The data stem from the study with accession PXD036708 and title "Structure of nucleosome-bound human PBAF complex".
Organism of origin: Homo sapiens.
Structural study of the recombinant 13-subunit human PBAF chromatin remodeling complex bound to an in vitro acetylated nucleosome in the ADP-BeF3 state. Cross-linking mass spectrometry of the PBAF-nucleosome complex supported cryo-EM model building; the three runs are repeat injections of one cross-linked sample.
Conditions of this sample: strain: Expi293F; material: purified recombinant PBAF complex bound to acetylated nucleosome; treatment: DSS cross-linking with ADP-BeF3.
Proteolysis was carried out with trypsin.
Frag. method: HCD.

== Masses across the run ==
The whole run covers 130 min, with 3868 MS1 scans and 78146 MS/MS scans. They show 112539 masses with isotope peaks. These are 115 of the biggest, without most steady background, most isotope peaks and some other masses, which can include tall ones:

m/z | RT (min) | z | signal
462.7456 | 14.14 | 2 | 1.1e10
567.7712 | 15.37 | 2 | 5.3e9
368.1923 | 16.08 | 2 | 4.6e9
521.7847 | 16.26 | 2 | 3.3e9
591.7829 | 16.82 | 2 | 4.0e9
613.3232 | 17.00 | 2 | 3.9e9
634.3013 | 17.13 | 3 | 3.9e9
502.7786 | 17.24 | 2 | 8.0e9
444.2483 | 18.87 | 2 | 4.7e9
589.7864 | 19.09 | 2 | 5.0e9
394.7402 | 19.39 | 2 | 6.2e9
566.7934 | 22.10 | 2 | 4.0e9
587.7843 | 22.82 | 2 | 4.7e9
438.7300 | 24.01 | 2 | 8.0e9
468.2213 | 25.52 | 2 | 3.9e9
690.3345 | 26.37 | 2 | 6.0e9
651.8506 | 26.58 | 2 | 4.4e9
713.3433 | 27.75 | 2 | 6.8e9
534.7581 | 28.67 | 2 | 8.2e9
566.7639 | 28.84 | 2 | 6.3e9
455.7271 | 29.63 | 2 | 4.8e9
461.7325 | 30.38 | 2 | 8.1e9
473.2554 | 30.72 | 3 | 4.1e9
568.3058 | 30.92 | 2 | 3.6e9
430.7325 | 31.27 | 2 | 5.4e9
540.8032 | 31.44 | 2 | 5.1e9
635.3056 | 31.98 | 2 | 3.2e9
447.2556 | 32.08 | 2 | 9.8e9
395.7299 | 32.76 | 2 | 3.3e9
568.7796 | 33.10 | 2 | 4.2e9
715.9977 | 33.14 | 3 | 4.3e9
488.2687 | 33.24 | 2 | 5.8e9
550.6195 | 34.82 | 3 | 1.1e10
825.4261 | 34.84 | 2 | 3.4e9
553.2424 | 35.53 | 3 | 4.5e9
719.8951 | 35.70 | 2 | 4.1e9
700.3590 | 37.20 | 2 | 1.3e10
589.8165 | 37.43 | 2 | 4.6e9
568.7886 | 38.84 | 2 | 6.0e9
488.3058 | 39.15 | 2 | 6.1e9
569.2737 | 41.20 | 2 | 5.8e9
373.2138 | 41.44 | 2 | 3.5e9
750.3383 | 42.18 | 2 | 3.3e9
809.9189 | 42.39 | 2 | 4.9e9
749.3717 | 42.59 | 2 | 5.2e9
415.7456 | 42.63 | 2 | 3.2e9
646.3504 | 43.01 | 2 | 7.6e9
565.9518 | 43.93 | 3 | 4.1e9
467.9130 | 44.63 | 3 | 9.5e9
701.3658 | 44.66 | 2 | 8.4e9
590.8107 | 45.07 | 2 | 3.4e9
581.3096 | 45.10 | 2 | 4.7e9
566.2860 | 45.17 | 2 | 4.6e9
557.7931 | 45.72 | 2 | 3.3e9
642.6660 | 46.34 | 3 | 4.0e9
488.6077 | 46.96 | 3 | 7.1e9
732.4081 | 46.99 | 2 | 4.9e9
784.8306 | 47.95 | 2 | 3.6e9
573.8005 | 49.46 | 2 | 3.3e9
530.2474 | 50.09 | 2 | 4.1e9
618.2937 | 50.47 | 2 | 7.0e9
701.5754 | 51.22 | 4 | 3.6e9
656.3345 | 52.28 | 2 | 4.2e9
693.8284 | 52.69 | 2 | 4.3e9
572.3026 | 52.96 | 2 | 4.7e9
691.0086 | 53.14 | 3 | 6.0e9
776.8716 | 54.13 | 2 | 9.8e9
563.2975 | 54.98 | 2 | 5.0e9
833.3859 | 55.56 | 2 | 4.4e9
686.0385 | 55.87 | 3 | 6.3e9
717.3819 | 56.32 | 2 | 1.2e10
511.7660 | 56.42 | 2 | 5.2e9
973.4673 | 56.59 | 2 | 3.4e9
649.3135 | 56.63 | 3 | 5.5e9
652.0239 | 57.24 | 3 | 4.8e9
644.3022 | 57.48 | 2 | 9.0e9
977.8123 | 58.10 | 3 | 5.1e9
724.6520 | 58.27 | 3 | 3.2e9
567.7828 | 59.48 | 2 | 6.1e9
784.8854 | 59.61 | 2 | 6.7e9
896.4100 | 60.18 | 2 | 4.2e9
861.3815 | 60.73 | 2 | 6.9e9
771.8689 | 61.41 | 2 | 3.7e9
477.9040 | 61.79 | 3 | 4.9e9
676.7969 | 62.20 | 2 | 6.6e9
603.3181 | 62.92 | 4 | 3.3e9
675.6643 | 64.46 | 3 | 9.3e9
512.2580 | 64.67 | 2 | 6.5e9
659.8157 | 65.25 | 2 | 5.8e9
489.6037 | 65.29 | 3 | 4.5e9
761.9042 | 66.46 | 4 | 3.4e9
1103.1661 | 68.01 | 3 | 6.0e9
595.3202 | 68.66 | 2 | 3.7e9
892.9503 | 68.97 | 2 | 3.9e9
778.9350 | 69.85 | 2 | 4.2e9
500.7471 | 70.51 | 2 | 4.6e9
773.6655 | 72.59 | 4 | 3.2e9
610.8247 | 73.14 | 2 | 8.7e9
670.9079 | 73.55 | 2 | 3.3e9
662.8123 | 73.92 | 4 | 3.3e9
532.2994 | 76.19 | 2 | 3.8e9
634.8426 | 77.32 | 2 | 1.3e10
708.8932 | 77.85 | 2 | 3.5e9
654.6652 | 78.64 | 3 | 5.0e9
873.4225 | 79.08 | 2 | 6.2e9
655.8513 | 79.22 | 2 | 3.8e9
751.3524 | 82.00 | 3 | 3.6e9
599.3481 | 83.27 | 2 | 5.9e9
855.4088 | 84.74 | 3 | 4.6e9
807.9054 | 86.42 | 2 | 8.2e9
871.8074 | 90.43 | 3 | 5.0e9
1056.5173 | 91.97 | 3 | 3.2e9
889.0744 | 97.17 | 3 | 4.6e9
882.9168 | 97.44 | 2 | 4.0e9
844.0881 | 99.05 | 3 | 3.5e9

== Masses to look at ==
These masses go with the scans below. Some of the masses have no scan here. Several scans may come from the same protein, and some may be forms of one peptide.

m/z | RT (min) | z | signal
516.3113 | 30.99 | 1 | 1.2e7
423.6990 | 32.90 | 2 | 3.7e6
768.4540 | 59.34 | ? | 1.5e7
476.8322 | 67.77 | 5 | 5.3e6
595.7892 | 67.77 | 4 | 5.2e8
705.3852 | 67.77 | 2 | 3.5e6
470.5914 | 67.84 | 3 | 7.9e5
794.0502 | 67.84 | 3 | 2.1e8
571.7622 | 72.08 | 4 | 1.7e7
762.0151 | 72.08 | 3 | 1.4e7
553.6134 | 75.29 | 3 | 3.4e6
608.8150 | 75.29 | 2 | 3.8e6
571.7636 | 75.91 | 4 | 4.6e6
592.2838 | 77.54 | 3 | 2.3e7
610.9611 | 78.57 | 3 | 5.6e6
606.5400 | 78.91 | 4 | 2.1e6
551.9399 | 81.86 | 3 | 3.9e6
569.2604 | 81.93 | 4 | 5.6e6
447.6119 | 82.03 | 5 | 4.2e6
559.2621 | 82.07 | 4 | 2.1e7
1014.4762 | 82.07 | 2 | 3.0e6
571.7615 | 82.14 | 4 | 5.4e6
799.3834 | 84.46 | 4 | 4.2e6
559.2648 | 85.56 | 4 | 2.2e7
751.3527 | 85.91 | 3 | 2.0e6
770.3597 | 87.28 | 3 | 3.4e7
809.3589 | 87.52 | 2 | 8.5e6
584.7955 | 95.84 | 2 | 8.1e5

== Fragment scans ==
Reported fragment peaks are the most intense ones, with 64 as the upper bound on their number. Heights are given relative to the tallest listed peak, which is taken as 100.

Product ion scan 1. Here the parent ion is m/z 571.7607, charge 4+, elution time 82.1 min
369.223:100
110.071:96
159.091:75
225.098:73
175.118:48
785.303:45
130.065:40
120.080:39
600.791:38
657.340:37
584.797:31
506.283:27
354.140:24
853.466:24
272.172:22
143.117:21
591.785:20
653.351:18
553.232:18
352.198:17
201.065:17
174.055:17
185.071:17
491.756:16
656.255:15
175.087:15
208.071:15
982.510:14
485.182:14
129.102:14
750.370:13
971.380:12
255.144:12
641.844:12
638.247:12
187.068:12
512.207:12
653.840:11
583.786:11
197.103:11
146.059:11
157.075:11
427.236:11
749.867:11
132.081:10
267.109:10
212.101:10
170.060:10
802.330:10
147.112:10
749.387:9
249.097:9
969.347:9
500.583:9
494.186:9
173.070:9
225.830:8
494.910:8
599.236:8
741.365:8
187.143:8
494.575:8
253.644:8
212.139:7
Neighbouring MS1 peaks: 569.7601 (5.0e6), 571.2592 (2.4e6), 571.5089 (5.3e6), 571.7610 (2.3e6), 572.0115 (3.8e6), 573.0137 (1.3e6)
Fragment matches: 175.118 y1 +R | 272.172 y2 +P | 369.223 y3 +P | 506.283 y4 +H | 253.644 y4 2+ | 653.351 y5 +F | 853.466 y7 +SL | 427.236 y7 2+ | 982.510 y8 +E | 491.756 y8 2+ | 600.791 y9 2+ +W[+31.9898] | 657.340 y10 2+ +I | 750.370 y11 2+ +W | 500.583 y11 3+ | 225.098 b2 +SH | 354.140 b3 +E | 512.207 b5 +GT | 599.236 b6 +S | 656.255 b7 +G | 785.303 b8 +E | 971.380 b9 +W | 255.144 y2-NH3 | 352.198 y3-NH3 | 591.785 y9-H2O 2+ | 741.365 y11-H2O 2+ | 638.247 b7-H2O | 197.103 a2 | 249.097 HE-H2O internal | 267.109 HE internal | 110.071 H immonium | 120.080 F immonium | 159.091 W immonium
Possible identities:
  SHEGTSGEWIW[+31.9898]ESLFHPPR (fairly confident, 90%)
Protein: AT-rich interactive domain-containing protein 2 (ARID2, Q68CP9)

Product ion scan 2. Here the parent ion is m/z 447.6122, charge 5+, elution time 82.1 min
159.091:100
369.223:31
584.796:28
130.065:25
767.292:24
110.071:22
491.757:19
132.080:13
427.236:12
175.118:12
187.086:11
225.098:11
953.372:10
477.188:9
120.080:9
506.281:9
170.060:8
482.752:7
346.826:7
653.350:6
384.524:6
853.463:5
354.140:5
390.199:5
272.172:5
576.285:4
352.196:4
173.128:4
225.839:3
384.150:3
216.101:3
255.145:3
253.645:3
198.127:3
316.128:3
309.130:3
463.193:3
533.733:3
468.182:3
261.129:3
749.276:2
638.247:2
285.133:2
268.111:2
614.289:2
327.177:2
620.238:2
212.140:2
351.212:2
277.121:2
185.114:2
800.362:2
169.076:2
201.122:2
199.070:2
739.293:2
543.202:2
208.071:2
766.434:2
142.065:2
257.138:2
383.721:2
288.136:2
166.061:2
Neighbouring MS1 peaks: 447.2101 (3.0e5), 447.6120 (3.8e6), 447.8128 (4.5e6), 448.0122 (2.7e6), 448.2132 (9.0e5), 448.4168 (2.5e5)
Fragment matches: 175.118 y1 +R | 272.172 y2 +P | 369.223 y3 +P | 185.114 y3 2+ | 506.281 y4 +H | 253.645 y4 2+ | 653.350 y5 +F | 327.177 y5 2+ | 766.434 y6 +L | 383.721 y6 2+ | 853.463 y7 +S | 427.236 y7 2+ | 491.757 y8 2+ +E | 584.796 y9 2+ +W | 390.199 y9 3+ | 225.098 b2 +SH | 354.140 b3 +E | 638.247 b7 | 767.292 b8 +E | 384.150 b8 2+ | 953.372 b9 +W | 477.188 b9 2+ | 533.733 b10 2+ +I | 255.145 y2-NH3 | 351.212 y3-H2O | 352.196 y3-NH3 | 482.752 y8-H2O 2+ | 576.285 y9-NH3 2+ | 620.238 b7-H2O | 749.276 b8-H2O | 468.182 b9-H2O 2+ | 739.293 a8 | 173.128 SL-CO internal | 201.122 SL internal | 257.138 FH-CO internal | 285.133 FH internal | 316.128 EW internal | 110.071 H immonium | 120.080 F immonium | 159.091 W immonium
Possible identities:
  SHEGT[-18.0106]SGEWIWESLFHPPR (tentative, 45%)
  SHEGTS[-18.0106]GEWIWESLFHPPR (doubtful, 35%)
Too few site-determining ions to place the modification firmly.
Protein: AT-rich interactive domain-containing protein 2 (ARID2, Q68CP9), if the peptide is right

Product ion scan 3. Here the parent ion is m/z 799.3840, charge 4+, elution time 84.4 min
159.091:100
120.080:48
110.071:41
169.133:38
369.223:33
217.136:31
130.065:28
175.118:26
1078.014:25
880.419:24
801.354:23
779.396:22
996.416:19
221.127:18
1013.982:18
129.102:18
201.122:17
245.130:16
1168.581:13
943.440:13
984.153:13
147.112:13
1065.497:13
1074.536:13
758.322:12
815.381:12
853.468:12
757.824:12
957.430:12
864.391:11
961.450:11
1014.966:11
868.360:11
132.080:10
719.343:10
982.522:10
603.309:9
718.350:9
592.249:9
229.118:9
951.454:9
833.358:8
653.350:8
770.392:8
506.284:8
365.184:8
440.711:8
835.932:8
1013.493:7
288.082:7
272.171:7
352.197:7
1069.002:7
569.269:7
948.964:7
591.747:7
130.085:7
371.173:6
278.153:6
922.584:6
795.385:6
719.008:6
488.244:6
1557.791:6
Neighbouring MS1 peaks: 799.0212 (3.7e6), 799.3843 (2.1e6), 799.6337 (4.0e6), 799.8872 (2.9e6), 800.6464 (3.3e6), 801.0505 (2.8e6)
Against scan 1, this peptide measures about 910.49 Da heavier. Shared peaks include scan 1's y1, y2, y3, y4, y5 and y7.
Fragment matches: 175.118 y1 +R | 272.171 y2 +P | 369.223 y3 +P | 506.284 y4 +H | 653.350 y5 +F | 853.468 y7 +SL | 1168.581 y9 +WE | 229.118 b2 +DL | 815.381 b7 | 864.391 b16 2+ | 957.430 b17 2+ +W | 1013.982 b18 2+ +I | 352.197 y3-NH3 | 245.130 y4-NH3 2+ | 1013.493 b9-NH3 | 201.122 a2 | 110.071 H immonium | 120.080 F immonium | 159.091 W immonium
Possible identities:
  DLISDRN[+0.9840]KSHEGTSGEWIWESLFHPPR (leaning, 75%)
Protein: AT-rich interactive domain-containing protein 2 (ARID2, Q68CP9), if the peptide is right

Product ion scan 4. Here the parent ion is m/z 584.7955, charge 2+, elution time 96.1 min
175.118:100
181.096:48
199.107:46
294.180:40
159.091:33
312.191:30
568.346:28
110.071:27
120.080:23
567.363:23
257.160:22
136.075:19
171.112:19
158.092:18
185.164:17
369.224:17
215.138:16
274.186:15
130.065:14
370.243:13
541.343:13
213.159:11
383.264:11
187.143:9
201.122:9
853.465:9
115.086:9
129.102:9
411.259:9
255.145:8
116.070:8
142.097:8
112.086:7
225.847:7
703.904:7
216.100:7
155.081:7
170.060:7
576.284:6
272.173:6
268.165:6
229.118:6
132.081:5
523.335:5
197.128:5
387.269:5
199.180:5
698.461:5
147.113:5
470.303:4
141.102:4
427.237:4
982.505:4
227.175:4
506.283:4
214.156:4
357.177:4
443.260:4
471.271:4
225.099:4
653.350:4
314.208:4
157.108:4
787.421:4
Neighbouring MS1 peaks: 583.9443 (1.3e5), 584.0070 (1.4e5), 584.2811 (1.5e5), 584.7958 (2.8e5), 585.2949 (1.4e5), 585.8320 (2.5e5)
Against scan 1, this peptide measures about 1115.44 Da lighter. The peaks in common include scan 1's y1, y2, y3, y4, y5, y7, y7 2+ and y8.
Fragment matches: 175.118 y1 +R | 272.173 y2 +P | 369.224 y3 +P | 506.283 y4 +H | 653.350 y5 +F | 853.465 y7 +SL | 427.237 y7 2+ | 982.505 y8 +E | 157.108 y1-H2O | 158.092 y1-NH3 | 255.145 y2-NH3 | 576.284 precursor-NH3 2+ | 110.071 H immonium | 112.086 R-NH3 immonium | 120.080 F immonium | 159.091 W immonium
Possible identities:
  WESLFHPPR (confident, 99%)
Protein: AT-rich interactive domain-containing protein 2 (ARID2, Q68CP9)

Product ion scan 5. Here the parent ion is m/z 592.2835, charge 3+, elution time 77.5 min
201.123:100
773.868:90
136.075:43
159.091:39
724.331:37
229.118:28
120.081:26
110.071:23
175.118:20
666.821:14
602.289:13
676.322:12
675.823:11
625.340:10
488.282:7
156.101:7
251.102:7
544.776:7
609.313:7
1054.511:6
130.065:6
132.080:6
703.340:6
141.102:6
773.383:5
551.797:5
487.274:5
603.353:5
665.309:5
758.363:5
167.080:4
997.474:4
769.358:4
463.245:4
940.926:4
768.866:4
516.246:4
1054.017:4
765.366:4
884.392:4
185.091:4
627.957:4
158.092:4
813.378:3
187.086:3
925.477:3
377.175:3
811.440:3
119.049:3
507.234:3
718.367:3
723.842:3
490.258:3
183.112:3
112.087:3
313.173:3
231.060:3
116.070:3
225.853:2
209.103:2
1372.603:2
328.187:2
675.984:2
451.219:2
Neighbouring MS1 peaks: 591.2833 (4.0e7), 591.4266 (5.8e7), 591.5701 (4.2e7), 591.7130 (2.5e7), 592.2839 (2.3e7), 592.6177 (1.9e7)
Fragment matches: 175.118 y1 +R | 377.175 y3 +SD | 490.258 y4 +I | 603.353 y5 +L | 718.367 y6 +D | 487.274 y8 2+ +VR | 551.797 y9 2+ +E | 609.313 y10 2+ +N[+0.9840] | 666.821 y11 2+ +D | 724.331 y12 2+ +D | 773.868 y13 2+ +V | 516.246 y13 3+ | 229.118 b2 +DI | 328.187 b3 +V | 158.092 y1-NH3 | 765.366 y13-NH3 2+ | 201.123 a2 | 231.060 DD internal | 112.087 R-NH3 immonium
Possible identities:
  DIVDDN[+0.9840]EVRDLISDR (confident, 99%)
Protein: AT-rich interactive domain-containing protein 2 (ARID2, Q68CP9)

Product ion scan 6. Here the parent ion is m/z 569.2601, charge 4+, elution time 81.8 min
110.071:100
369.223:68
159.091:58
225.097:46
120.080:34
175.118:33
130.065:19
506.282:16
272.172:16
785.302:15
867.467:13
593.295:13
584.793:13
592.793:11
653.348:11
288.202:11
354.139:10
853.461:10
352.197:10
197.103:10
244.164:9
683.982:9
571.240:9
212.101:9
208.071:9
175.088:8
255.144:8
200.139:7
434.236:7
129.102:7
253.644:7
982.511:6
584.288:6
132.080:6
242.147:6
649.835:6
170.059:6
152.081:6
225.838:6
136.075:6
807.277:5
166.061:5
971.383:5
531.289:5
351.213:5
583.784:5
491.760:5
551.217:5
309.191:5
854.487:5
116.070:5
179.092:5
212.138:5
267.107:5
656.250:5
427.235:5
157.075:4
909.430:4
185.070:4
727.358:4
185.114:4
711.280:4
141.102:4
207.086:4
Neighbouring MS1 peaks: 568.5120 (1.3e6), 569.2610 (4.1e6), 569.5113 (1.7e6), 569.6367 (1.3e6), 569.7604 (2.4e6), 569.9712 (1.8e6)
Compared with scan 1, this peptide measures about 10.00 Da lighter. Shared peaks include scan 1's y3, y4, y4 2+, y5, y7, y7 2+, y8 and y8 2+.
Fragment matches: 175.118 y1 +R | 272.172 y2 +P | 369.223 y3 +P | 185.114 y3 2+ | 506.282 y4 +H | 253.644 y4 2+ | 653.348 y5 +F | 853.461 y7 +SL | 427.235 y7 2+ | 982.511 y8 +E | 491.760 y8 2+ | 584.793 y9 2+ +W | 683.982 y17 3+ | 225.097 b2 +SH | 354.139 b3 +E | 807.277 b8 | 711.280 b12 2+ | 255.144 y2-NH3 | 351.213 y3-H2O | 352.197 y3-NH3 | 207.086 b2-H2O | 197.103 a2 | 267.107 HE internal | 110.071 H immonium | 120.080 F immonium | 159.091 W immonium
Possible identities:
  SHEGTSGEWIWESLFHPPR + a sodium ion in place of a proton (+21.982 Da) (site open) (fairly confident, 90%)
Protein: AT-rich interactive domain-containing protein 2 (ARID2, Q68CP9)

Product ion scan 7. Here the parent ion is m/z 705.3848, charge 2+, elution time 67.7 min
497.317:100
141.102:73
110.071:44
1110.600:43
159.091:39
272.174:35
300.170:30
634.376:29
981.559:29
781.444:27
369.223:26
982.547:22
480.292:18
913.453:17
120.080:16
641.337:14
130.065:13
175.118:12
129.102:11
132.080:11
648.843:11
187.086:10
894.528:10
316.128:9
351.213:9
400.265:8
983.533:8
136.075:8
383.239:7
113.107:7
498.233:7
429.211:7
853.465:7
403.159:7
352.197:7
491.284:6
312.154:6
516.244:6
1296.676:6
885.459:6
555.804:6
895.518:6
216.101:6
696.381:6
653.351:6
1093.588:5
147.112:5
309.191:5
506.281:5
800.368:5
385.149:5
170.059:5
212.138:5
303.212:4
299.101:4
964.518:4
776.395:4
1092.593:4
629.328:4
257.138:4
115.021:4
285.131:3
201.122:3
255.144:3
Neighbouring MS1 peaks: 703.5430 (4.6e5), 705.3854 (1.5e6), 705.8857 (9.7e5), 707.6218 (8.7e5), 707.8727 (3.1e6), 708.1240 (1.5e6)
Fragment matches: 147.112 y1 +K | 303.212 y2 +R | 400.265 y3 +P | 497.317 y4 +P | 634.376 y5 +H | 781.444 y6 +F | 894.528 y7 +L | 981.559 y8 +S | 491.284 y8 2+ | 1110.600 y9 +E | 555.804 y9 2+ | 1296.676 y10 +W | 648.843 y10 2+ | 300.170 b2 +IW | 429.211 b3 +E | 516.244 b4 +S | 629.328 b5 +L | 776.395 b6 +F | 913.453 b7 +H | 129.102 y1-H2O | 383.239 y3-NH3 | 480.292 y4-NH3 | 1092.593 y9-H2O | 498.233 b4-H2O | 272.174 a2 | 885.459 a7 | 696.381 precursor-H2O 2+ | 201.122 SL internal | 257.138 FH-CO internal | 285.131 FH internal | 316.128 WE internal | 351.213 PPR internal | 385.149 WES-H2O internal | 403.159 WES internal | 110.071 H immonium | 120.080 F immonium | 159.091 W immonium
Possible identities:
  IWESLFHPPRK (confident, 99%)
Protein: AT-rich interactive domain-containing protein 2 (ARID2, Q68CP9)

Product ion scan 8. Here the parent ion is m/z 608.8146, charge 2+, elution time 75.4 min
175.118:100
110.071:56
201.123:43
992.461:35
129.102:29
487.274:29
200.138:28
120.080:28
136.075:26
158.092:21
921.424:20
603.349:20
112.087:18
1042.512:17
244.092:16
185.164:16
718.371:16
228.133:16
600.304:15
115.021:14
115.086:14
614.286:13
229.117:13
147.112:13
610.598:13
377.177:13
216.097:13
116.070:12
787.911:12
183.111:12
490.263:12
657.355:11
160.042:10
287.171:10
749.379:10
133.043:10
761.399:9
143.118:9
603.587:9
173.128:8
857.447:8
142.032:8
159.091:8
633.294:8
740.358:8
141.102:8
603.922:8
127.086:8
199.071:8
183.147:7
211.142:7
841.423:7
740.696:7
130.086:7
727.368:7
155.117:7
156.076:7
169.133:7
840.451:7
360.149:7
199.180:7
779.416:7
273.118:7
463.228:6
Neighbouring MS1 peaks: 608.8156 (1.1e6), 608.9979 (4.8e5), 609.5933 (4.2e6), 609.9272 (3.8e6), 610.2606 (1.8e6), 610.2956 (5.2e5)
Against scan 5, the neutral mass is about 558.21 Da lighter. Recurring here: that scan's y1, y3, y4, y5, y6 and y8 2+.
Fragment matches: 175.118 y1 +R | 377.177 y3 +SD | 490.263 y4 +I | 603.349 y5 +L | 718.371 y6 +D | 487.274 y8 2+ +VR | 244.092 b2 +NE | 614.286 b5 +VRD | 727.368 b6 +L | 840.451 b7 +I | 1042.512 b9 +SD | 158.092 y1-NH3 | 273.118 y2-NH3 | 360.149 y3-NH3 | 857.447 y7-NH3 | 216.097 a2 | 600.304 precursor-NH3 2+ | 112.087 R-NH3 immonium
Possible identities:
  NEVRDLISDR (confident, 99%)
Protein: AT-rich interactive domain-containing protein 2 (ARID2, Q68CP9)

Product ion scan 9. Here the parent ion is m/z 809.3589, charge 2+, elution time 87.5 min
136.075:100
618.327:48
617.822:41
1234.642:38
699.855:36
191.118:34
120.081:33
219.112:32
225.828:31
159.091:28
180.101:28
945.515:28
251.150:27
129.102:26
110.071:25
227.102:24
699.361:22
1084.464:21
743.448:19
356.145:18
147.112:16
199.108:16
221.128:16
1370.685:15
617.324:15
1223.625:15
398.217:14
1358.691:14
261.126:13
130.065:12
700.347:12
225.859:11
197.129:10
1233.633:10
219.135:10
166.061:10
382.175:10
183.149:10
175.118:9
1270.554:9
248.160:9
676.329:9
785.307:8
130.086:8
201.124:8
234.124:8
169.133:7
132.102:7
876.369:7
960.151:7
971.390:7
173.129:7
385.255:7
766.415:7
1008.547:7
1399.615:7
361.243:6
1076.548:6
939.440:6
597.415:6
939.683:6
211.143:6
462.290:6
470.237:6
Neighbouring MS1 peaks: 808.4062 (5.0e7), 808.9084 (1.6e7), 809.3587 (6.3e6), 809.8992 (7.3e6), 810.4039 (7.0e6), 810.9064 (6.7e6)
Fragment matches: 132.102 y1 +L | 219.135 y2 +S | 785.307 b8 | 971.390 b9 +W | 1084.464 b10 +I | 1270.554 b11 +W | 1399.615 b12 +E | 201.124 y2-H2O | 110.071 H immonium | 159.091 W immonium
Possible identities:
  SHEGTSGEWIWESL (fairly confident, 85%)
Protein: AT-rich interactive domain-containing protein 2 (ARID2, Q68CP9)

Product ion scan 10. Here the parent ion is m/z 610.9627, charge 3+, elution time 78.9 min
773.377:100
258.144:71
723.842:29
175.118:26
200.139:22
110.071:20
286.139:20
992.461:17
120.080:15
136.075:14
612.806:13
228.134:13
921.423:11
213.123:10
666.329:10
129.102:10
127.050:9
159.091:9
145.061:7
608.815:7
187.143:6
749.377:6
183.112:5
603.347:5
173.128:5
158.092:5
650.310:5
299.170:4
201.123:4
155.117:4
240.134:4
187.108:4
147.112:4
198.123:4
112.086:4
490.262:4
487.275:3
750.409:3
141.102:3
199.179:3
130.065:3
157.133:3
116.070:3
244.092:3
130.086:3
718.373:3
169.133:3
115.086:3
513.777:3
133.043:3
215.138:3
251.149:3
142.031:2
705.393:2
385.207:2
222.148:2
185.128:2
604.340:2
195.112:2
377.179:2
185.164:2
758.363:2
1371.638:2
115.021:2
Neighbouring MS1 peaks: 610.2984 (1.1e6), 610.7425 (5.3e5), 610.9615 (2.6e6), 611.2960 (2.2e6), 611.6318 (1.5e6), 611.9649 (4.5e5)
Against scan 5, this peptide measures about 56.04 Da heavier. Recurring here: scan 5's y1, y3, y4, y5, y6 and y8 2+.
Fragment matches: 175.118 y1 +R | 377.179 y3 +SD | 490.262 y4 +I | 603.347 y5 +L | 718.373 y6 +D | 487.275 y8 2+ +VR | 608.815 y10 2+ +NE | 666.329 y11 2+ +D | 723.842 y12 2+ +D | 773.377 y13 2+ +V | 286.139 b2 +[+57.0215]-DI | 385.207 b3 +V | 158.092 y1-NH3 | 145.061 a1 | 258.144 a2 | 173.128 IS-CO internal | 183.112 IS-H2O internal | 201.123 IS internal | 244.092 NE internal | 112.086 R-NH3 immonium
Possible identities:
  [+57.0215]-DIVDDNEVRDLISDR (tentative, 60%)
  D[+57.0215]IVDDNEVRDLISDR (doubtful, 10%)
Too few site-determining ions to place the modification firmly.
Protein: AT-rich interactive domain-containing protein 2 (ARID2, Q68CP9), if the peptide is right

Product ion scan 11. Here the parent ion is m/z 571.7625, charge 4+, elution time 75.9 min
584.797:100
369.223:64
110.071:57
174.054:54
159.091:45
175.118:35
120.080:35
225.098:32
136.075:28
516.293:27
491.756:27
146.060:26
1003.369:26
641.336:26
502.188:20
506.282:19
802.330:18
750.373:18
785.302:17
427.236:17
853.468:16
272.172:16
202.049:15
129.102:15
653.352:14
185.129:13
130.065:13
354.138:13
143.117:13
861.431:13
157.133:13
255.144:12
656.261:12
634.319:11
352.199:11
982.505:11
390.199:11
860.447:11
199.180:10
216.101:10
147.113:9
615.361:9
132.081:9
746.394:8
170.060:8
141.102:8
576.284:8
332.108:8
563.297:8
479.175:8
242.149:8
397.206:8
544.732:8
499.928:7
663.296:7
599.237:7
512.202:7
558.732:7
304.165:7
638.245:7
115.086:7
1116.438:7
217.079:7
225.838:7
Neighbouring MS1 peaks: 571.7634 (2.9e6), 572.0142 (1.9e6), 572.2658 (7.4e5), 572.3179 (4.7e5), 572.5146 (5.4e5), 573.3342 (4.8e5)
The same precursor as scan 1, but 6 min earlier. A modification may sit on another residue here, which would move the fragments between the two sites. Shared peaks include scan 1's y3, y4, y5, y7, y7 2+, y8, y8 2+ and y11 2+.
Fragment matches: 175.118 y1 +R | 272.172 y2 +P | 369.223 y3 +P | 506.282 y4 +H | 653.352 y5 +F | 853.468 y7 +SL | 427.236 y7 2+ | 982.505 y8 +E | 491.756 y8 2+ | 584.797 y9 2+ +W | 390.199 y9 3+ | 641.336 y10 2+ +I | 750.373 y11 2+ +W[+31.9898] | 225.098 b2 +SH | 354.138 b3 +E | 512.202 b5 +GT | 599.237 b6 +S | 656.261 b7 +G | 785.302 b8 +E | 1003.369 b9 +W[+31.9898] | 502.188 b9 2+ | 558.732 b10 2+ +I | 255.144 y2-NH3 | 352.199 y3-NH3 | 576.284 y9-NH3 2+ | 638.245 b7-H2O | 217.079 ES internal | 110.071 H immonium | 120.080 F immonium | 159.091 W immonium
Possible identities:
  SHEGTSGEW[+31.9898]IWESLFHPPR (fairly confident, 90%)
Protein: AT-rich interactive domain-containing protein 2 (ARID2, Q68CP9)

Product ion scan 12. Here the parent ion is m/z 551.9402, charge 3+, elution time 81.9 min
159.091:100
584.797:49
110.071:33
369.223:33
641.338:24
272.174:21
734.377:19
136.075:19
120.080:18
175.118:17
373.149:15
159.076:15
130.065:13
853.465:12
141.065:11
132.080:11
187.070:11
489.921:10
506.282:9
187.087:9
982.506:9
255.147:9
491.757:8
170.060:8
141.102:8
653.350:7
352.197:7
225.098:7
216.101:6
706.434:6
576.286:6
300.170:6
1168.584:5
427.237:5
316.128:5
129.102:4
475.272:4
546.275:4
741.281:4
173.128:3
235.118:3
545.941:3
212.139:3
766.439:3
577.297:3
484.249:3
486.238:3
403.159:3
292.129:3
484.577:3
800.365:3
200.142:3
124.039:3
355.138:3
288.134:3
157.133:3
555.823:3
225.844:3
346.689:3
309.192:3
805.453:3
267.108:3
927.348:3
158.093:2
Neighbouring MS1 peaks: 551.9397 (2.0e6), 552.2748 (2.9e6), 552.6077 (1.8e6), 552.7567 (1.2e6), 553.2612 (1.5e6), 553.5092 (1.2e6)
Against scan 4, the neutral mass is about 485.22 Da heavier. The peaks in common include that scan's y1, y2, y3, y4, y5, y7, y7 2+ and y8.
Fragment matches: 175.118 y1 +R | 272.174 y2 +P | 369.223 y3 +P | 506.282 y4 +H | 653.350 y5 +F | 766.439 y6 +L | 853.465 y7 +S | 427.237 y7 2+ | 982.506 y8 +E | 491.757 y8 2+ | 1168.584 y9 +W | 584.797 y9 2+ | 641.338 y10 2+ +I | 734.377 y11 2+ +W | 489.921 y11 3+ | 187.070 b2 +GE | 373.149 b3 +W | 486.238 b4 +I | 158.093 y1-NH3 | 255.147 y2-NH3 | 352.197 y3-NH3 | 576.286 y9-NH3 2+ | 355.138 b3-H2O | 159.076 a2 | 545.941 precursor-H2O 3+ | 235.118 HP internal | 288.134 EW-CO internal | 300.170 WI internal | 316.128 EW internal | 403.159 WES internal | 110.071 H immonium | 120.080 F immonium | 159.091 W immonium | 546.275 precursor-H2O 3+ isotope
Possible identities:
  GEWIWESLFHPPR (confident, 99%)
Protein: AT-rich interactive domain-containing protein 2 (ARID2, Q68CP9)

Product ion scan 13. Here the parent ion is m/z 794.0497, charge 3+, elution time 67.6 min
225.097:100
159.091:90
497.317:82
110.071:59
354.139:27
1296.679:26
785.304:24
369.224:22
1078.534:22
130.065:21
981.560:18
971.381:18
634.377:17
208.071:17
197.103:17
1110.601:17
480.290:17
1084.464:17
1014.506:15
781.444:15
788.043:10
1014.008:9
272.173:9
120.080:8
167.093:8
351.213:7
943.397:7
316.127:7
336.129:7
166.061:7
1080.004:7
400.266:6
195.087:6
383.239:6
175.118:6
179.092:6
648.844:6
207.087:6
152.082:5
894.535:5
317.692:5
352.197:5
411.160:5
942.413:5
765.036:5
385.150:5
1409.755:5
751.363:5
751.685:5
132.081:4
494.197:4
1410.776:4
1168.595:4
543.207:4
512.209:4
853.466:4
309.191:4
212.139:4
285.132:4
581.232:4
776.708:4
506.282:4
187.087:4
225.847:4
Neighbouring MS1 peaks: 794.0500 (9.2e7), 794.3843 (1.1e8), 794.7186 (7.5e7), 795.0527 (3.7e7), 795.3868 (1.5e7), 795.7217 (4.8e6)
Compared with scan 9, the neutral mass is about 762.42 Da heavier. The peaks in common include scan 9's b8, b9 and b10. Moved by the same mass: scan 9's y1 to 894.535 (y7 here), y2 to 981.560 (y8 here).
Fragment matches: 400.266 y3 +PRK | 497.317 y4 +P | 634.377 y5 +H | 317.692 y5 2+ | 781.444 y6 +F | 894.535 y7 +L | 981.560 y8 +S | 1110.601 y9 +E | 1296.679 y10 +W | 648.844 y10 2+ | 1409.755 y11 +I | 1014.008 y17 2+ | 1078.534 y18 2+ +E | 765.036 y19 3+ +H | 225.097 b2 +SH | 354.139 b3 +E | 411.160 b4 +G | 512.209 b5 +T | 785.304 b8 +SGE | 971.381 b9 +W | 1084.464 b10 +I | 942.413 b16 2+ | 383.239 y3-NH3 | 480.290 y4-NH3 | 207.087 b2-H2O | 336.129 b3-H2O | 494.197 b5-H2O | 581.232 b6-H2O | 197.103 a2 | 788.043 precursor-H2O 3+ | 285.132 FH internal | 316.127 EW internal | 351.213 PPR internal | 110.071 H immonium | 120.080 F immonium | 159.091 W immonium | 1014.506 y17 2+ isotope
Possible identities:
  SHEGTSGEWIWESLFHPPRK (confident, 99%)
Protein: AT-rich interactive domain-containing protein 2 (ARID2, Q68CP9)

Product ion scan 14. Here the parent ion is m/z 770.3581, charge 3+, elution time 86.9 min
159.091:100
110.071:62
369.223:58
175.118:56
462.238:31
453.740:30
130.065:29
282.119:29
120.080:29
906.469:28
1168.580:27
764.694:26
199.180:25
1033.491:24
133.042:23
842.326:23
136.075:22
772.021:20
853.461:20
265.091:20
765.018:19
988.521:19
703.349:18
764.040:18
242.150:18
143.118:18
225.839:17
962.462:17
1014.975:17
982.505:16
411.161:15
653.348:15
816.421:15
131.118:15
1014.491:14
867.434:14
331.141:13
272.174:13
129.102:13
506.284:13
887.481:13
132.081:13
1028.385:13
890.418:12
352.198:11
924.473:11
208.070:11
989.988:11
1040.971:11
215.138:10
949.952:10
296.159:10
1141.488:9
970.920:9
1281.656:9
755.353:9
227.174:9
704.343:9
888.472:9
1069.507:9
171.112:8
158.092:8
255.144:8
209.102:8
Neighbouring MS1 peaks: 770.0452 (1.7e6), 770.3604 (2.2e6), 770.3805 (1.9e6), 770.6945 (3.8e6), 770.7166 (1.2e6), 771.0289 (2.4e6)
Fragment matches: 175.118 y1 +R | 272.174 y2 +P | 369.223 y3 +P | 506.284 y4 +H | 653.348 y5 +F | 853.461 y7 +SL | 982.505 y8 +E | 1168.580 y9 +W | 1281.656 y10 +I | 949.952 y16 2+ | 1014.491 y17 2+ +E | 282.119 b2 +SH[+57.0215] | 411.161 b3 +E | 842.326 b8 | 1141.488 b10 +WI | 970.920 b16 2+ | 158.092 y1-NH3 | 255.144 y2-NH3 | 352.198 y3-NH3 | 764.694 precursor-NH3 3+ | 110.071 H immonium | 120.080 F immonium | 159.091 W immonium
Possible identities:
  SH[+57.0215]EGTSGEWIWESLFHPPR (tentative, 45%)
  [+57.0215]-SHEGTSGEWIWESLFHPPR (doubtful, 30%)
Too few site-determining ions to place the modification firmly.
Protein: AT-rich interactive domain-containing protein 2 (ARID2, Q68CP9), if the peptide is right

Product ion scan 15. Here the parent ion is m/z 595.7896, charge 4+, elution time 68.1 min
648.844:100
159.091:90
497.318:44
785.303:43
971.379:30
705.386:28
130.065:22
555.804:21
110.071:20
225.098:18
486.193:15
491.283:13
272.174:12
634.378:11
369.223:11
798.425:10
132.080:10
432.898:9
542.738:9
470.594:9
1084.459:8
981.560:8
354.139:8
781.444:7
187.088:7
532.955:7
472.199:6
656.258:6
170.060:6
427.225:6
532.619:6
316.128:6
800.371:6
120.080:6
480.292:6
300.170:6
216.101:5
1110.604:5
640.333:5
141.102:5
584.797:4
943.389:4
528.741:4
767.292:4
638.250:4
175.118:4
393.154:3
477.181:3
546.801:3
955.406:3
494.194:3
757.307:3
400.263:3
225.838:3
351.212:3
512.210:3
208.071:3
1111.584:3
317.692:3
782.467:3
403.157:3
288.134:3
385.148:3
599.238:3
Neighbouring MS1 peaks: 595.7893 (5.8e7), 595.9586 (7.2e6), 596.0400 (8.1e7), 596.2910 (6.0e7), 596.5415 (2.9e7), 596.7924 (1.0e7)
The same neutral mass as scan 13, in a different charge state. Recurring here: scan 13's y3, y4, y5, y5 2+, y6, y8, y9 and y10 2+.
Fragment matches: 400.263 y3 +PRK | 497.318 y4 +P | 634.378 y5 +H | 317.692 y5 2+ | 781.444 y6 +F | 981.560 y8 +SL | 491.283 y8 2+ | 1110.604 y9 +E | 555.804 y9 2+ | 648.844 y10 2+ +W | 432.898 y10 3+ | 705.386 y11 2+ +I | 470.594 y11 3+ | 798.425 y12 2+ +W | 532.619 y12 3+ | 225.098 b2 +SH | 354.139 b3 +E | 512.210 b5 +GT | 599.238 b6 +S | 656.258 b7 +G | 785.303 b8 +E | 393.154 b8 2+ | 971.379 b9 +W | 486.193 b9 2+ | 1084.459 b10 +I | 542.738 b10 2+ | 480.292 y4-NH3 | 546.801 y9-H2O 2+ | 640.333 y10-NH3 2+ | 494.194 b5-H2O | 638.250 b7-H2O | 767.292 b8-H2O | 757.307 a8 | 943.389 a9 | 272.174 WI-CO internal | 288.134 EW-CO internal | 300.170 WI internal | 316.128 EW internal | 351.212 PPR internal | 385.148 WES-H2O internal | 403.157 WES internal | 110.071 H immonium | 120.080 F immonium | 159.091 W immonium | 532.955 y12 3+ isotope
Possible identities:
  SHEGTSGEWIWESLFHPPRK (confident, 99%)
Protein: AT-rich interactive domain-containing protein 2 (ARID2, Q68CP9)

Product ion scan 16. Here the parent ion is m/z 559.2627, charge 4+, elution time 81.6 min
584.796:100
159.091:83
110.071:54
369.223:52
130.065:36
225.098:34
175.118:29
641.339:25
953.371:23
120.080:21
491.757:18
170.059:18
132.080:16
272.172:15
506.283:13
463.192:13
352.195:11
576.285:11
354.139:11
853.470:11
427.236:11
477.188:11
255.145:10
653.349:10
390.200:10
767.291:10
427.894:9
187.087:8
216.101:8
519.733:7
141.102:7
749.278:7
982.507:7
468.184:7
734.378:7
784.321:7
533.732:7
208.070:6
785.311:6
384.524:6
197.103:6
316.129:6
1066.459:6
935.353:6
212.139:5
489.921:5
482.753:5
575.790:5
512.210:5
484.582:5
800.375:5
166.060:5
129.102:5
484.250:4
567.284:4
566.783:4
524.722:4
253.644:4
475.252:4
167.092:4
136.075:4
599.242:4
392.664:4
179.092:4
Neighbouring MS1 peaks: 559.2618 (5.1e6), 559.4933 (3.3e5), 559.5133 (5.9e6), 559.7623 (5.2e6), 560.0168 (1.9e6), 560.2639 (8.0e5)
Relative to scan 6, the neutral mass is about 39.99 Da lighter. The peaks in common include scan 6's y4, y4 2+, y5, y7, y7 2+, y8, y8 2+ and y9 2+. Shifted by that mass: scan 6's b8 to 767.291.
Fragment matches: 175.118 y1 +R | 272.172 y2 +P | 369.223 y3 +P | 506.283 y4 +H | 253.644 y4 2+ | 653.349 y5 +F | 853.470 y7 +SL | 427.236 y7 2+ | 982.507 y8 +E | 491.757 y8 2+ | 584.796 y9 2+ +W | 390.200 y9 3+ | 641.339 y10 2+ +I | 427.894 y10 3+ | 734.378 y11 2+ +W | 489.921 y11 3+ | 225.098 b2 +SH | 354.139 b3 +E | 512.210 b5 +GT | 599.242 b6 +S | 767.291 b8 +GE[-18.0106] | 953.371 b9 +W | 477.188 b9 2+ | 1066.459 b10 +I | 533.732 b10 2+ | 255.145 y2-NH3 | 352.195 y3-NH3 | 482.753 y8-H2O 2+ | 575.790 y9-H2O 2+ | 576.285 y9-NH3 2+ | 749.278 b8-H2O | 935.353 b9-H2O | 468.184 b9-H2O 2+ | 524.722 b10-H2O 2+ | 197.103 a2 | 316.129 WE internal | 110.071 H immonium | 120.080 F immonium | 159.091 W immonium
Possible identities:
  SHEGTSGE[-18.0106]WIWESLFHPPR (leaning, 65%)
  SHEGTS[-18.0106]GEWIWESLFHPPR (doubtful, 20%)
Too few site-determining ions to place the modification firmly.
Protein: AT-rich interactive domain-containing protein 2 (ARID2, Q68CP9)

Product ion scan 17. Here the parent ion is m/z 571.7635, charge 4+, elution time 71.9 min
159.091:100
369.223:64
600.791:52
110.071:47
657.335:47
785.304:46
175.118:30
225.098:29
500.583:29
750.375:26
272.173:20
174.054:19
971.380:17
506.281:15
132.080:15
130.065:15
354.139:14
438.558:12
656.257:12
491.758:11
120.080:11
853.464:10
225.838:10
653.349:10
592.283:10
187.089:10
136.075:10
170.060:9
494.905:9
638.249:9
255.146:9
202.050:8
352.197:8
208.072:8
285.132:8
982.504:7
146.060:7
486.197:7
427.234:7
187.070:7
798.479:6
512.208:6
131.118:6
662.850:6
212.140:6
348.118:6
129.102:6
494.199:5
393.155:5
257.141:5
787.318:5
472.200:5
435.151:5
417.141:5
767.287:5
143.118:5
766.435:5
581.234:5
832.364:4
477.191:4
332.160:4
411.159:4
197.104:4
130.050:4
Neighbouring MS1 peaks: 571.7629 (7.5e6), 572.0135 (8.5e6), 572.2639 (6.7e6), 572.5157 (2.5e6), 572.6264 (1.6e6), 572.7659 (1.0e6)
The same precursor as scan 11, but 4 min earlier. A modification may sit on another residue here, which would move the fragments between the two sites. Shared peaks include that scan's y3, y4, y5, y7, y7 2+, y8, y8 2+ and y11 2+.
Fragment matches: 175.118 y1 +R | 272.173 y2 +P | 369.223 y3 +P | 506.281 y4 +H | 653.349 y5 +F | 766.435 y6 +L | 853.464 y7 +S | 427.234 y7 2+ | 982.504 y8 +E | 491.758 y8 2+ | 600.791 y9 2+ +W[+31.9898] | 657.335 y10 2+ +I | 438.558 y10 3+ | 750.375 y11 2+ +W | 500.583 y11 3+ | 225.098 b2 +SH | 354.139 b3 +E | 411.159 b4 +G | 512.208 b5 +T | 656.257 b7 +SG | 785.304 b8 +E | 393.155 b8 2+ | 971.380 b9 +W | 486.197 b9 2+ | 255.146 y2-NH3 | 352.197 y3-NH3 | 592.283 y9-NH3 2+ | 494.199 b5-H2O | 581.234 b6-H2O | 638.249 b7-H2O | 767.287 b8-H2O | 477.191 b9-H2O 2+ | 197.104 a2 | 187.070 EG internal | 257.141 FH-CO internal | 285.132 FH internal | 332.160 IW[+31.9898] internal | 348.118 W[+31.9898]E internal | 417.141 W[+31.9898]ES-H2O internal | 435.151 W[+31.9898]ES internal | 110.071 H immonium | 120.080 F immonium | 159.091 W immonium
Possible identities:
  SHEGTSGEWIW[+31.9898]ESLFHPPR (fairly confident, 90%)
Protein: AT-rich interactive domain-containing protein 2 (ARID2, Q68CP9)

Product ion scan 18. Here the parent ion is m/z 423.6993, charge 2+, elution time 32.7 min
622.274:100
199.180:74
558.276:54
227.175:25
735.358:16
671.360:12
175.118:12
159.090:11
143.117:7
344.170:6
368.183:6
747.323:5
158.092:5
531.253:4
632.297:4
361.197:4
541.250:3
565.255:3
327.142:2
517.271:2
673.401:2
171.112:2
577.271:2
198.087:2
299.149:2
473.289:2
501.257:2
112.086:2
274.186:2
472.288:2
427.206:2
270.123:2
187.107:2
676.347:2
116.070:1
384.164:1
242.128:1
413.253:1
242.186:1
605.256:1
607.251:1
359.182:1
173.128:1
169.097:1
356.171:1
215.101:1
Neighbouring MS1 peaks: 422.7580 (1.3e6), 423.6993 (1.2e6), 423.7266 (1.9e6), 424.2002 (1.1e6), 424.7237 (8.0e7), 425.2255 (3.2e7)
Fragment matches: 175.118 y1 +R | 274.186 y2 +V | 517.271 y4 +NE | 632.297 y5 +D | 747.323 y6 +D | 215.101 b2 +VD | 158.092 y1-NH3 | 187.107 a2 | 112.086 R-NH3 immonium
Possible identities:
  VDDNEVR (leaning, 80%)
Protein: AT-rich interactive domain-containing protein 2 (ARID2, Q68CP9), if the peptide is right

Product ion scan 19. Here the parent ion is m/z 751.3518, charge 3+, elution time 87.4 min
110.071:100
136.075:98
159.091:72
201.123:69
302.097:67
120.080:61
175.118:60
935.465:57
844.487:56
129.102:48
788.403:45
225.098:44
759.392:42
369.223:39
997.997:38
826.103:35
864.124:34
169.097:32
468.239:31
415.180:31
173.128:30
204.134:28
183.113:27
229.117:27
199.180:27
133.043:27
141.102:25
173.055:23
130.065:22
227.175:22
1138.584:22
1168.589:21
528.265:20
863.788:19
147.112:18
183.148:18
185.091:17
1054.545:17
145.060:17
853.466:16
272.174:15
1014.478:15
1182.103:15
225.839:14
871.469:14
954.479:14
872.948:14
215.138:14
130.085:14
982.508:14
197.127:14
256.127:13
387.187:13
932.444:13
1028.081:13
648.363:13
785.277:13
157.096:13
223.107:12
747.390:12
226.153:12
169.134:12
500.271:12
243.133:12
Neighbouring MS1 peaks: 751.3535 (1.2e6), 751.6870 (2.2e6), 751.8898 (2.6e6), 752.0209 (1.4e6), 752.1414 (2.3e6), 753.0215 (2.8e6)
Relative to scan 6, this peptide measures about 21.98 Da lighter. The peaks in common include that scan's b2, y1, y2, y3, y7 and y8.
Fragment matches: 175.118 y1 +R | 272.174 y2 +P | 369.223 y3 +P | 853.466 y7 | 982.508 y8 +E | 1168.589 y9 +W | 1014.478 y17 2+ | 225.098 b2 +SH | 110.071 H immonium | 120.080 F immonium | 159.091 W immonium
Possible identities:
  SHEGTSGEWIWESLFHPPR (fairly confident, 90%)
Protein: AT-rich interactive domain-containing protein 2 (ARID2, Q68CP9)

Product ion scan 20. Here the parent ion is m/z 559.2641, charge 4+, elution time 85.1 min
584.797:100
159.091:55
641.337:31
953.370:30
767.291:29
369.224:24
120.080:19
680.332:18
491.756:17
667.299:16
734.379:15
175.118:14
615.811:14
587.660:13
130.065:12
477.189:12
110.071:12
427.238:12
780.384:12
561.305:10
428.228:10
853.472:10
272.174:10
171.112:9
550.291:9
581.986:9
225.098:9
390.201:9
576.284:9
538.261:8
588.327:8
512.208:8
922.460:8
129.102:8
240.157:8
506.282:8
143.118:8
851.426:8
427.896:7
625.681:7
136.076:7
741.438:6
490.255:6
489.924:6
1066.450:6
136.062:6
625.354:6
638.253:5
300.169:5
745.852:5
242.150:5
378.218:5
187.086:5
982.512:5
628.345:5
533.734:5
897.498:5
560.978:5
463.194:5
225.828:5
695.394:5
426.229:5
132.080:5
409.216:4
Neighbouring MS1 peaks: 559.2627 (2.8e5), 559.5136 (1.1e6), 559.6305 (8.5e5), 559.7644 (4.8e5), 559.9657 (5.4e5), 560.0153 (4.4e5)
Relative to scan 19, this peptide measures about 18.01 Da lighter. Shared peaks include scan 19's b2, y1, y2, y3, y7 and y8.
Fragment matches: 175.118 y1 +R | 272.174 y2 +P | 369.224 y3 +P | 506.282 y4 +H | 853.472 y7 +SLF | 427.238 y7 2+ | 982.512 y8 +E | 491.756 y8 2+ | 584.797 y9 2+ +W | 390.201 y9 3+ | 641.337 y10 2+ +I | 427.896 y10 3+ | 734.379 y11 2+ +W | 489.924 y11 3+ | 225.098 b2 +SH | 512.208 b5 +EGT | 638.253 b7 +S[-18.0106]G | 767.291 b8 +E | 953.370 b9 +W | 477.189 b9 2+ | 1066.450 b10 +I | 533.734 b10 2+ | 576.284 y9-NH3 2+ | 300.169 WI internal | 110.071 H immonium | 120.080 F immonium | 159.091 W immonium | 428.228 y10 3+ isotope | 490.255 y11 3+ isotope
Possible identities:
  SHEGTS[-18.0106]GEWIWESLFHPPR (tentative, 55%)
  SHEGTSGE[-18.0106]WIWESLFHPPR (doubtful, 25%)
  SHEGT[-18.0106]SGEWIWESLFHPPR (doubtful, 5%)
Too few site-determining ions to place the modification firmly.
Protein: AT-rich interactive domain-containing protein 2 (ARID2, Q68CP9)

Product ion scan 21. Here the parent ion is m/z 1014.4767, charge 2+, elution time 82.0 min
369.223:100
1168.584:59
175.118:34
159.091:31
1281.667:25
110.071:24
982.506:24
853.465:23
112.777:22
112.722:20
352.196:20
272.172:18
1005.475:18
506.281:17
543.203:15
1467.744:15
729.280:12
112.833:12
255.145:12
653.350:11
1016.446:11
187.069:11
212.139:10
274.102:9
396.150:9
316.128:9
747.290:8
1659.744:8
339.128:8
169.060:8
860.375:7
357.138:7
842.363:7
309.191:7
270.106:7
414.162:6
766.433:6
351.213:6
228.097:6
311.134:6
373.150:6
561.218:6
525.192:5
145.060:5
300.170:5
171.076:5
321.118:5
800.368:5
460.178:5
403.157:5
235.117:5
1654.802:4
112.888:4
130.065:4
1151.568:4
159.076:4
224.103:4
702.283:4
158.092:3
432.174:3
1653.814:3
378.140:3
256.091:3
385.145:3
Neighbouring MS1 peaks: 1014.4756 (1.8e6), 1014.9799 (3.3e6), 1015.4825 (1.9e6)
Against scan 19, this peptide measures about 224.09 Da lighter. Shared peaks include that scan's y1, y2, y3, y7, y8 and y9.
Fragment matches: 175.118 y1 +R | 272.172 y2 +P | 369.223 y3 +P | 506.281 y4 +H | 653.350 y5 +F | 766.433 y6 +L | 853.465 y7 +S | 982.506 y8 +E | 1168.584 y9 +W | 1281.667 y10 +I | 1467.744 y11 +W | 1653.814 y13 +GE | 187.069 b2 +EG | 432.174 b5 +TSG | 561.218 b6 +E | 747.290 b7 +W | 860.375 b8 +I | 1659.744 b14 | 158.092 y1-NH3 | 255.145 y2-NH3 | 351.213 y3-H2O | 352.196 y3-NH3 | 1151.568 y9-NH3 | 169.060 b2-H2O | 270.106 b3-H2O | 357.138 b4-H2O | 414.162 b5-H2O | 543.203 b6-H2O | 729.280 b7-H2O | 842.363 b8-H2O | 159.076 a2 | 1005.475 precursor-H2O 2+ | 145.060 SG internal | 235.117 HP internal | 256.091 SGE-H2O internal | 274.102 SGE internal | 300.170 WI internal | 316.128 EW internal | 373.150 GEW internal | 403.157 WES internal | 460.178 SGEW internal | 110.071 H immonium | 159.091 W immonium
Possible identities:
  EGTSGEWIWESLFHPPR (confident, 99%)
Protein: AT-rich interactive domain-containing protein 2 (ARID2, Q68CP9)

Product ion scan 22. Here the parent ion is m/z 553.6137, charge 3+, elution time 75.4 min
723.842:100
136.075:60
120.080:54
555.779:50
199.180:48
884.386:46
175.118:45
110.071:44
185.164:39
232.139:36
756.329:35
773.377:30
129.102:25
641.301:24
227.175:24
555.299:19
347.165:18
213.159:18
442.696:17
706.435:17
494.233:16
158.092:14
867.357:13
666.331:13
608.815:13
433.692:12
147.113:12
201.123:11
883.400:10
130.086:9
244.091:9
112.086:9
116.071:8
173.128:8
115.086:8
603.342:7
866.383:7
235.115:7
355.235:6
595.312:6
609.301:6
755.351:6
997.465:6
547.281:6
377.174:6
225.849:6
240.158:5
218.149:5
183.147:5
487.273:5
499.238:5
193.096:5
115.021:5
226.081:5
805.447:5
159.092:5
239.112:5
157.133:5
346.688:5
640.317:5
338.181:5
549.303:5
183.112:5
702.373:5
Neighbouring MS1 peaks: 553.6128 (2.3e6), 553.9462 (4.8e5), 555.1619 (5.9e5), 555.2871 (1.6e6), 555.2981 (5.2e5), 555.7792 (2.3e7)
Relative to scan 8, this peptide measures about 442.20 Da heavier. The two peak together, so the shorter may have broken off the longer in the ion source. Shared peaks include that scan's y1, y3, y5 and y8 2+.
Fragment matches: 175.118 y1 +R | 377.174 y3 +SD | 603.342 y5 +LI | 487.273 y8 2+ +VRD | 608.815 y10 2+ +NE | 666.331 y11 2+ +D | 723.842 y12 2+ +D | 773.377 y13 2+ +V | 213.159 b2 +IV | 158.092 y1-NH3 | 185.164 a2 | 112.086 R-NH3 immonium
Possible identities:
  IVDDNEVRDLISDR (confident, 99%)
Protein: AT-rich interactive domain-containing protein 2 (ARID2, Q68CP9)

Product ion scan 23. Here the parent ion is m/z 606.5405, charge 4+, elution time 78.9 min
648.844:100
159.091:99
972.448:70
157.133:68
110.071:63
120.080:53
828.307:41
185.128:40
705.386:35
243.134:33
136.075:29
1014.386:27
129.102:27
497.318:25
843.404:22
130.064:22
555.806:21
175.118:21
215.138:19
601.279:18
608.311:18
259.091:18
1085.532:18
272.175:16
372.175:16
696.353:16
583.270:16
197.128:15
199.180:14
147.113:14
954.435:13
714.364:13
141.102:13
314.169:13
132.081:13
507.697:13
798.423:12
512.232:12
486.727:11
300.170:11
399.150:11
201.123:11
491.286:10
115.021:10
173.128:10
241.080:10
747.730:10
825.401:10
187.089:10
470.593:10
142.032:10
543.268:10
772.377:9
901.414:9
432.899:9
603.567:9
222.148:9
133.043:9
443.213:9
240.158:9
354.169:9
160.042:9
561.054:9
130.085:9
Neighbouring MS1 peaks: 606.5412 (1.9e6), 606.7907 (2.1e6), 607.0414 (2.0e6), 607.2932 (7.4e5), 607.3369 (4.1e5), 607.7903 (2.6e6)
Fragment matches: 147.113 y1 +K | 497.318 y4 +PPR | 491.286 y8 2+ | 555.806 y9 2+ +E | 648.844 y10 2+ +W | 432.899 y10 3+ | 705.386 y11 2+ +I | 470.593 y11 3+ | 798.423 y12 2+ +W | 828.307 b8 | 1014.386 b9 +W | 507.697 b9 2+ | 129.102 y1-H2O | 130.085 y1-NH3 | 173.128 SL-CO internal | 201.123 SL internal | 272.175 WI-CO internal | 300.170 WI internal | 110.071 H immonium | 120.080 F immonium | 159.091 W immonium
Possible identities:
  [+43.0058]-SHEGTSGEWIWESLFHPPRK (doubtful, 30%)
Protein: AT-rich interactive domain-containing protein 2 (ARID2, Q68CP9), if the peptide is right

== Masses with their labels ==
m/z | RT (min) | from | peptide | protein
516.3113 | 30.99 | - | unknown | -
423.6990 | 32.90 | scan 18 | VDDNEVR (uncertain) | ARID2, if the peptide is right
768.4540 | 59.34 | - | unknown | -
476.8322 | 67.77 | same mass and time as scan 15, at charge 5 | SHEGTSGEWIWESLFHPPRK | ARID2
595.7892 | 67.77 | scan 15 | SHEGTSGEWIWESLFHPPRK | ARID2
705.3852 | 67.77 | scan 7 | IWESLFHPPRK | ARID2
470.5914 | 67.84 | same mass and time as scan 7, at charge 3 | IWESLFHPPRK | ARID2
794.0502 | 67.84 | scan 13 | SHEGTSGEWIWESLFHPPRK | ARID2
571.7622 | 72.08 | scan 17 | SHEGTSGEWIW[+31.9898]ESLFHPPR | ARID2
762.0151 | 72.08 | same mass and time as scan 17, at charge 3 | SHEGTSGEWIW[+31.9898]ESLFHPPR | ARID2
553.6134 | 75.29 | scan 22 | IVDDNEVRDLISDR | ARID2
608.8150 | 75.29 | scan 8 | NEVRDLISDR | ARID2
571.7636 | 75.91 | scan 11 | SHEGTSGEW[+31.9898]IWESLFHPPR | ARID2
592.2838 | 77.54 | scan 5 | DIVDDN[+0.9840]EVRDLISDR | ARID2
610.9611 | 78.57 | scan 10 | [+57.0215]-DIVDDNEVRDLISDR (uncertain) | ARID2, if the peptide is right
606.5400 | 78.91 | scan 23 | [+43.0058]-SHEGTSGEWIWESLFHPPRK (only a guess) | ARID2, if the peptide is right
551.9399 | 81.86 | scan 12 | GEWIWESLFHPPR | ARID2
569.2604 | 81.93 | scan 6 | SHEGTSGEWIWESLFHPPR plus a sodium ion in place of a proton (+21.982 Da), site not determined | ARID2
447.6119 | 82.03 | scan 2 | SHEGT[-18.0106]SGEWIWESLFHPPR (only a guess) | ARID2, if the peptide is right
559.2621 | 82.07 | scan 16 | SHEGTSGE[-18.0106]WIWESLFHPPR (site uncertain) | ARID2
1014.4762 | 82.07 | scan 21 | EGTSGEWIWESLFHPPR | ARID2
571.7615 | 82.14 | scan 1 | SHEGTSGEWIW[+31.9898]ESLFHPPR | ARID2
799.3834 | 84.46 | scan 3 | DLISDRN[+0.9840]KSHEGTSGEWIWESLFHPPR (uncertain) | ARID2, if the peptide is right
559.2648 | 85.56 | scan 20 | SHEGTS[-18.0106]GEWIWESLFHPPR (site uncertain) | ARID2
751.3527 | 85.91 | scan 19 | SHEGTSGEWIWESLFHPPR | ARID2
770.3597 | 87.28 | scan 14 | SH[+57.0215]EGTSGEWIWESLFHPPR (only a guess) | ARID2, if the peptide is right
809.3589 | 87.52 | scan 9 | SHEGTSGEWIWESL | ARID2
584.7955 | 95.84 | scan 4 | WESLFHPPR | ARID2

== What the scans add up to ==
- Scans 1, 4, 5, 6, 7, 8, 9, 11, 12, 13, 15, 16, 17, 19, 20, 21 and 22: 10 peptides of AT-rich interactive domain-containing protein 2 (ARID2, Q68CP9). These scans cover residues 239-253 and 256-275 of its 1835 residues. Scans 2, 3, 10, 14, 18 and 23 may belong here too.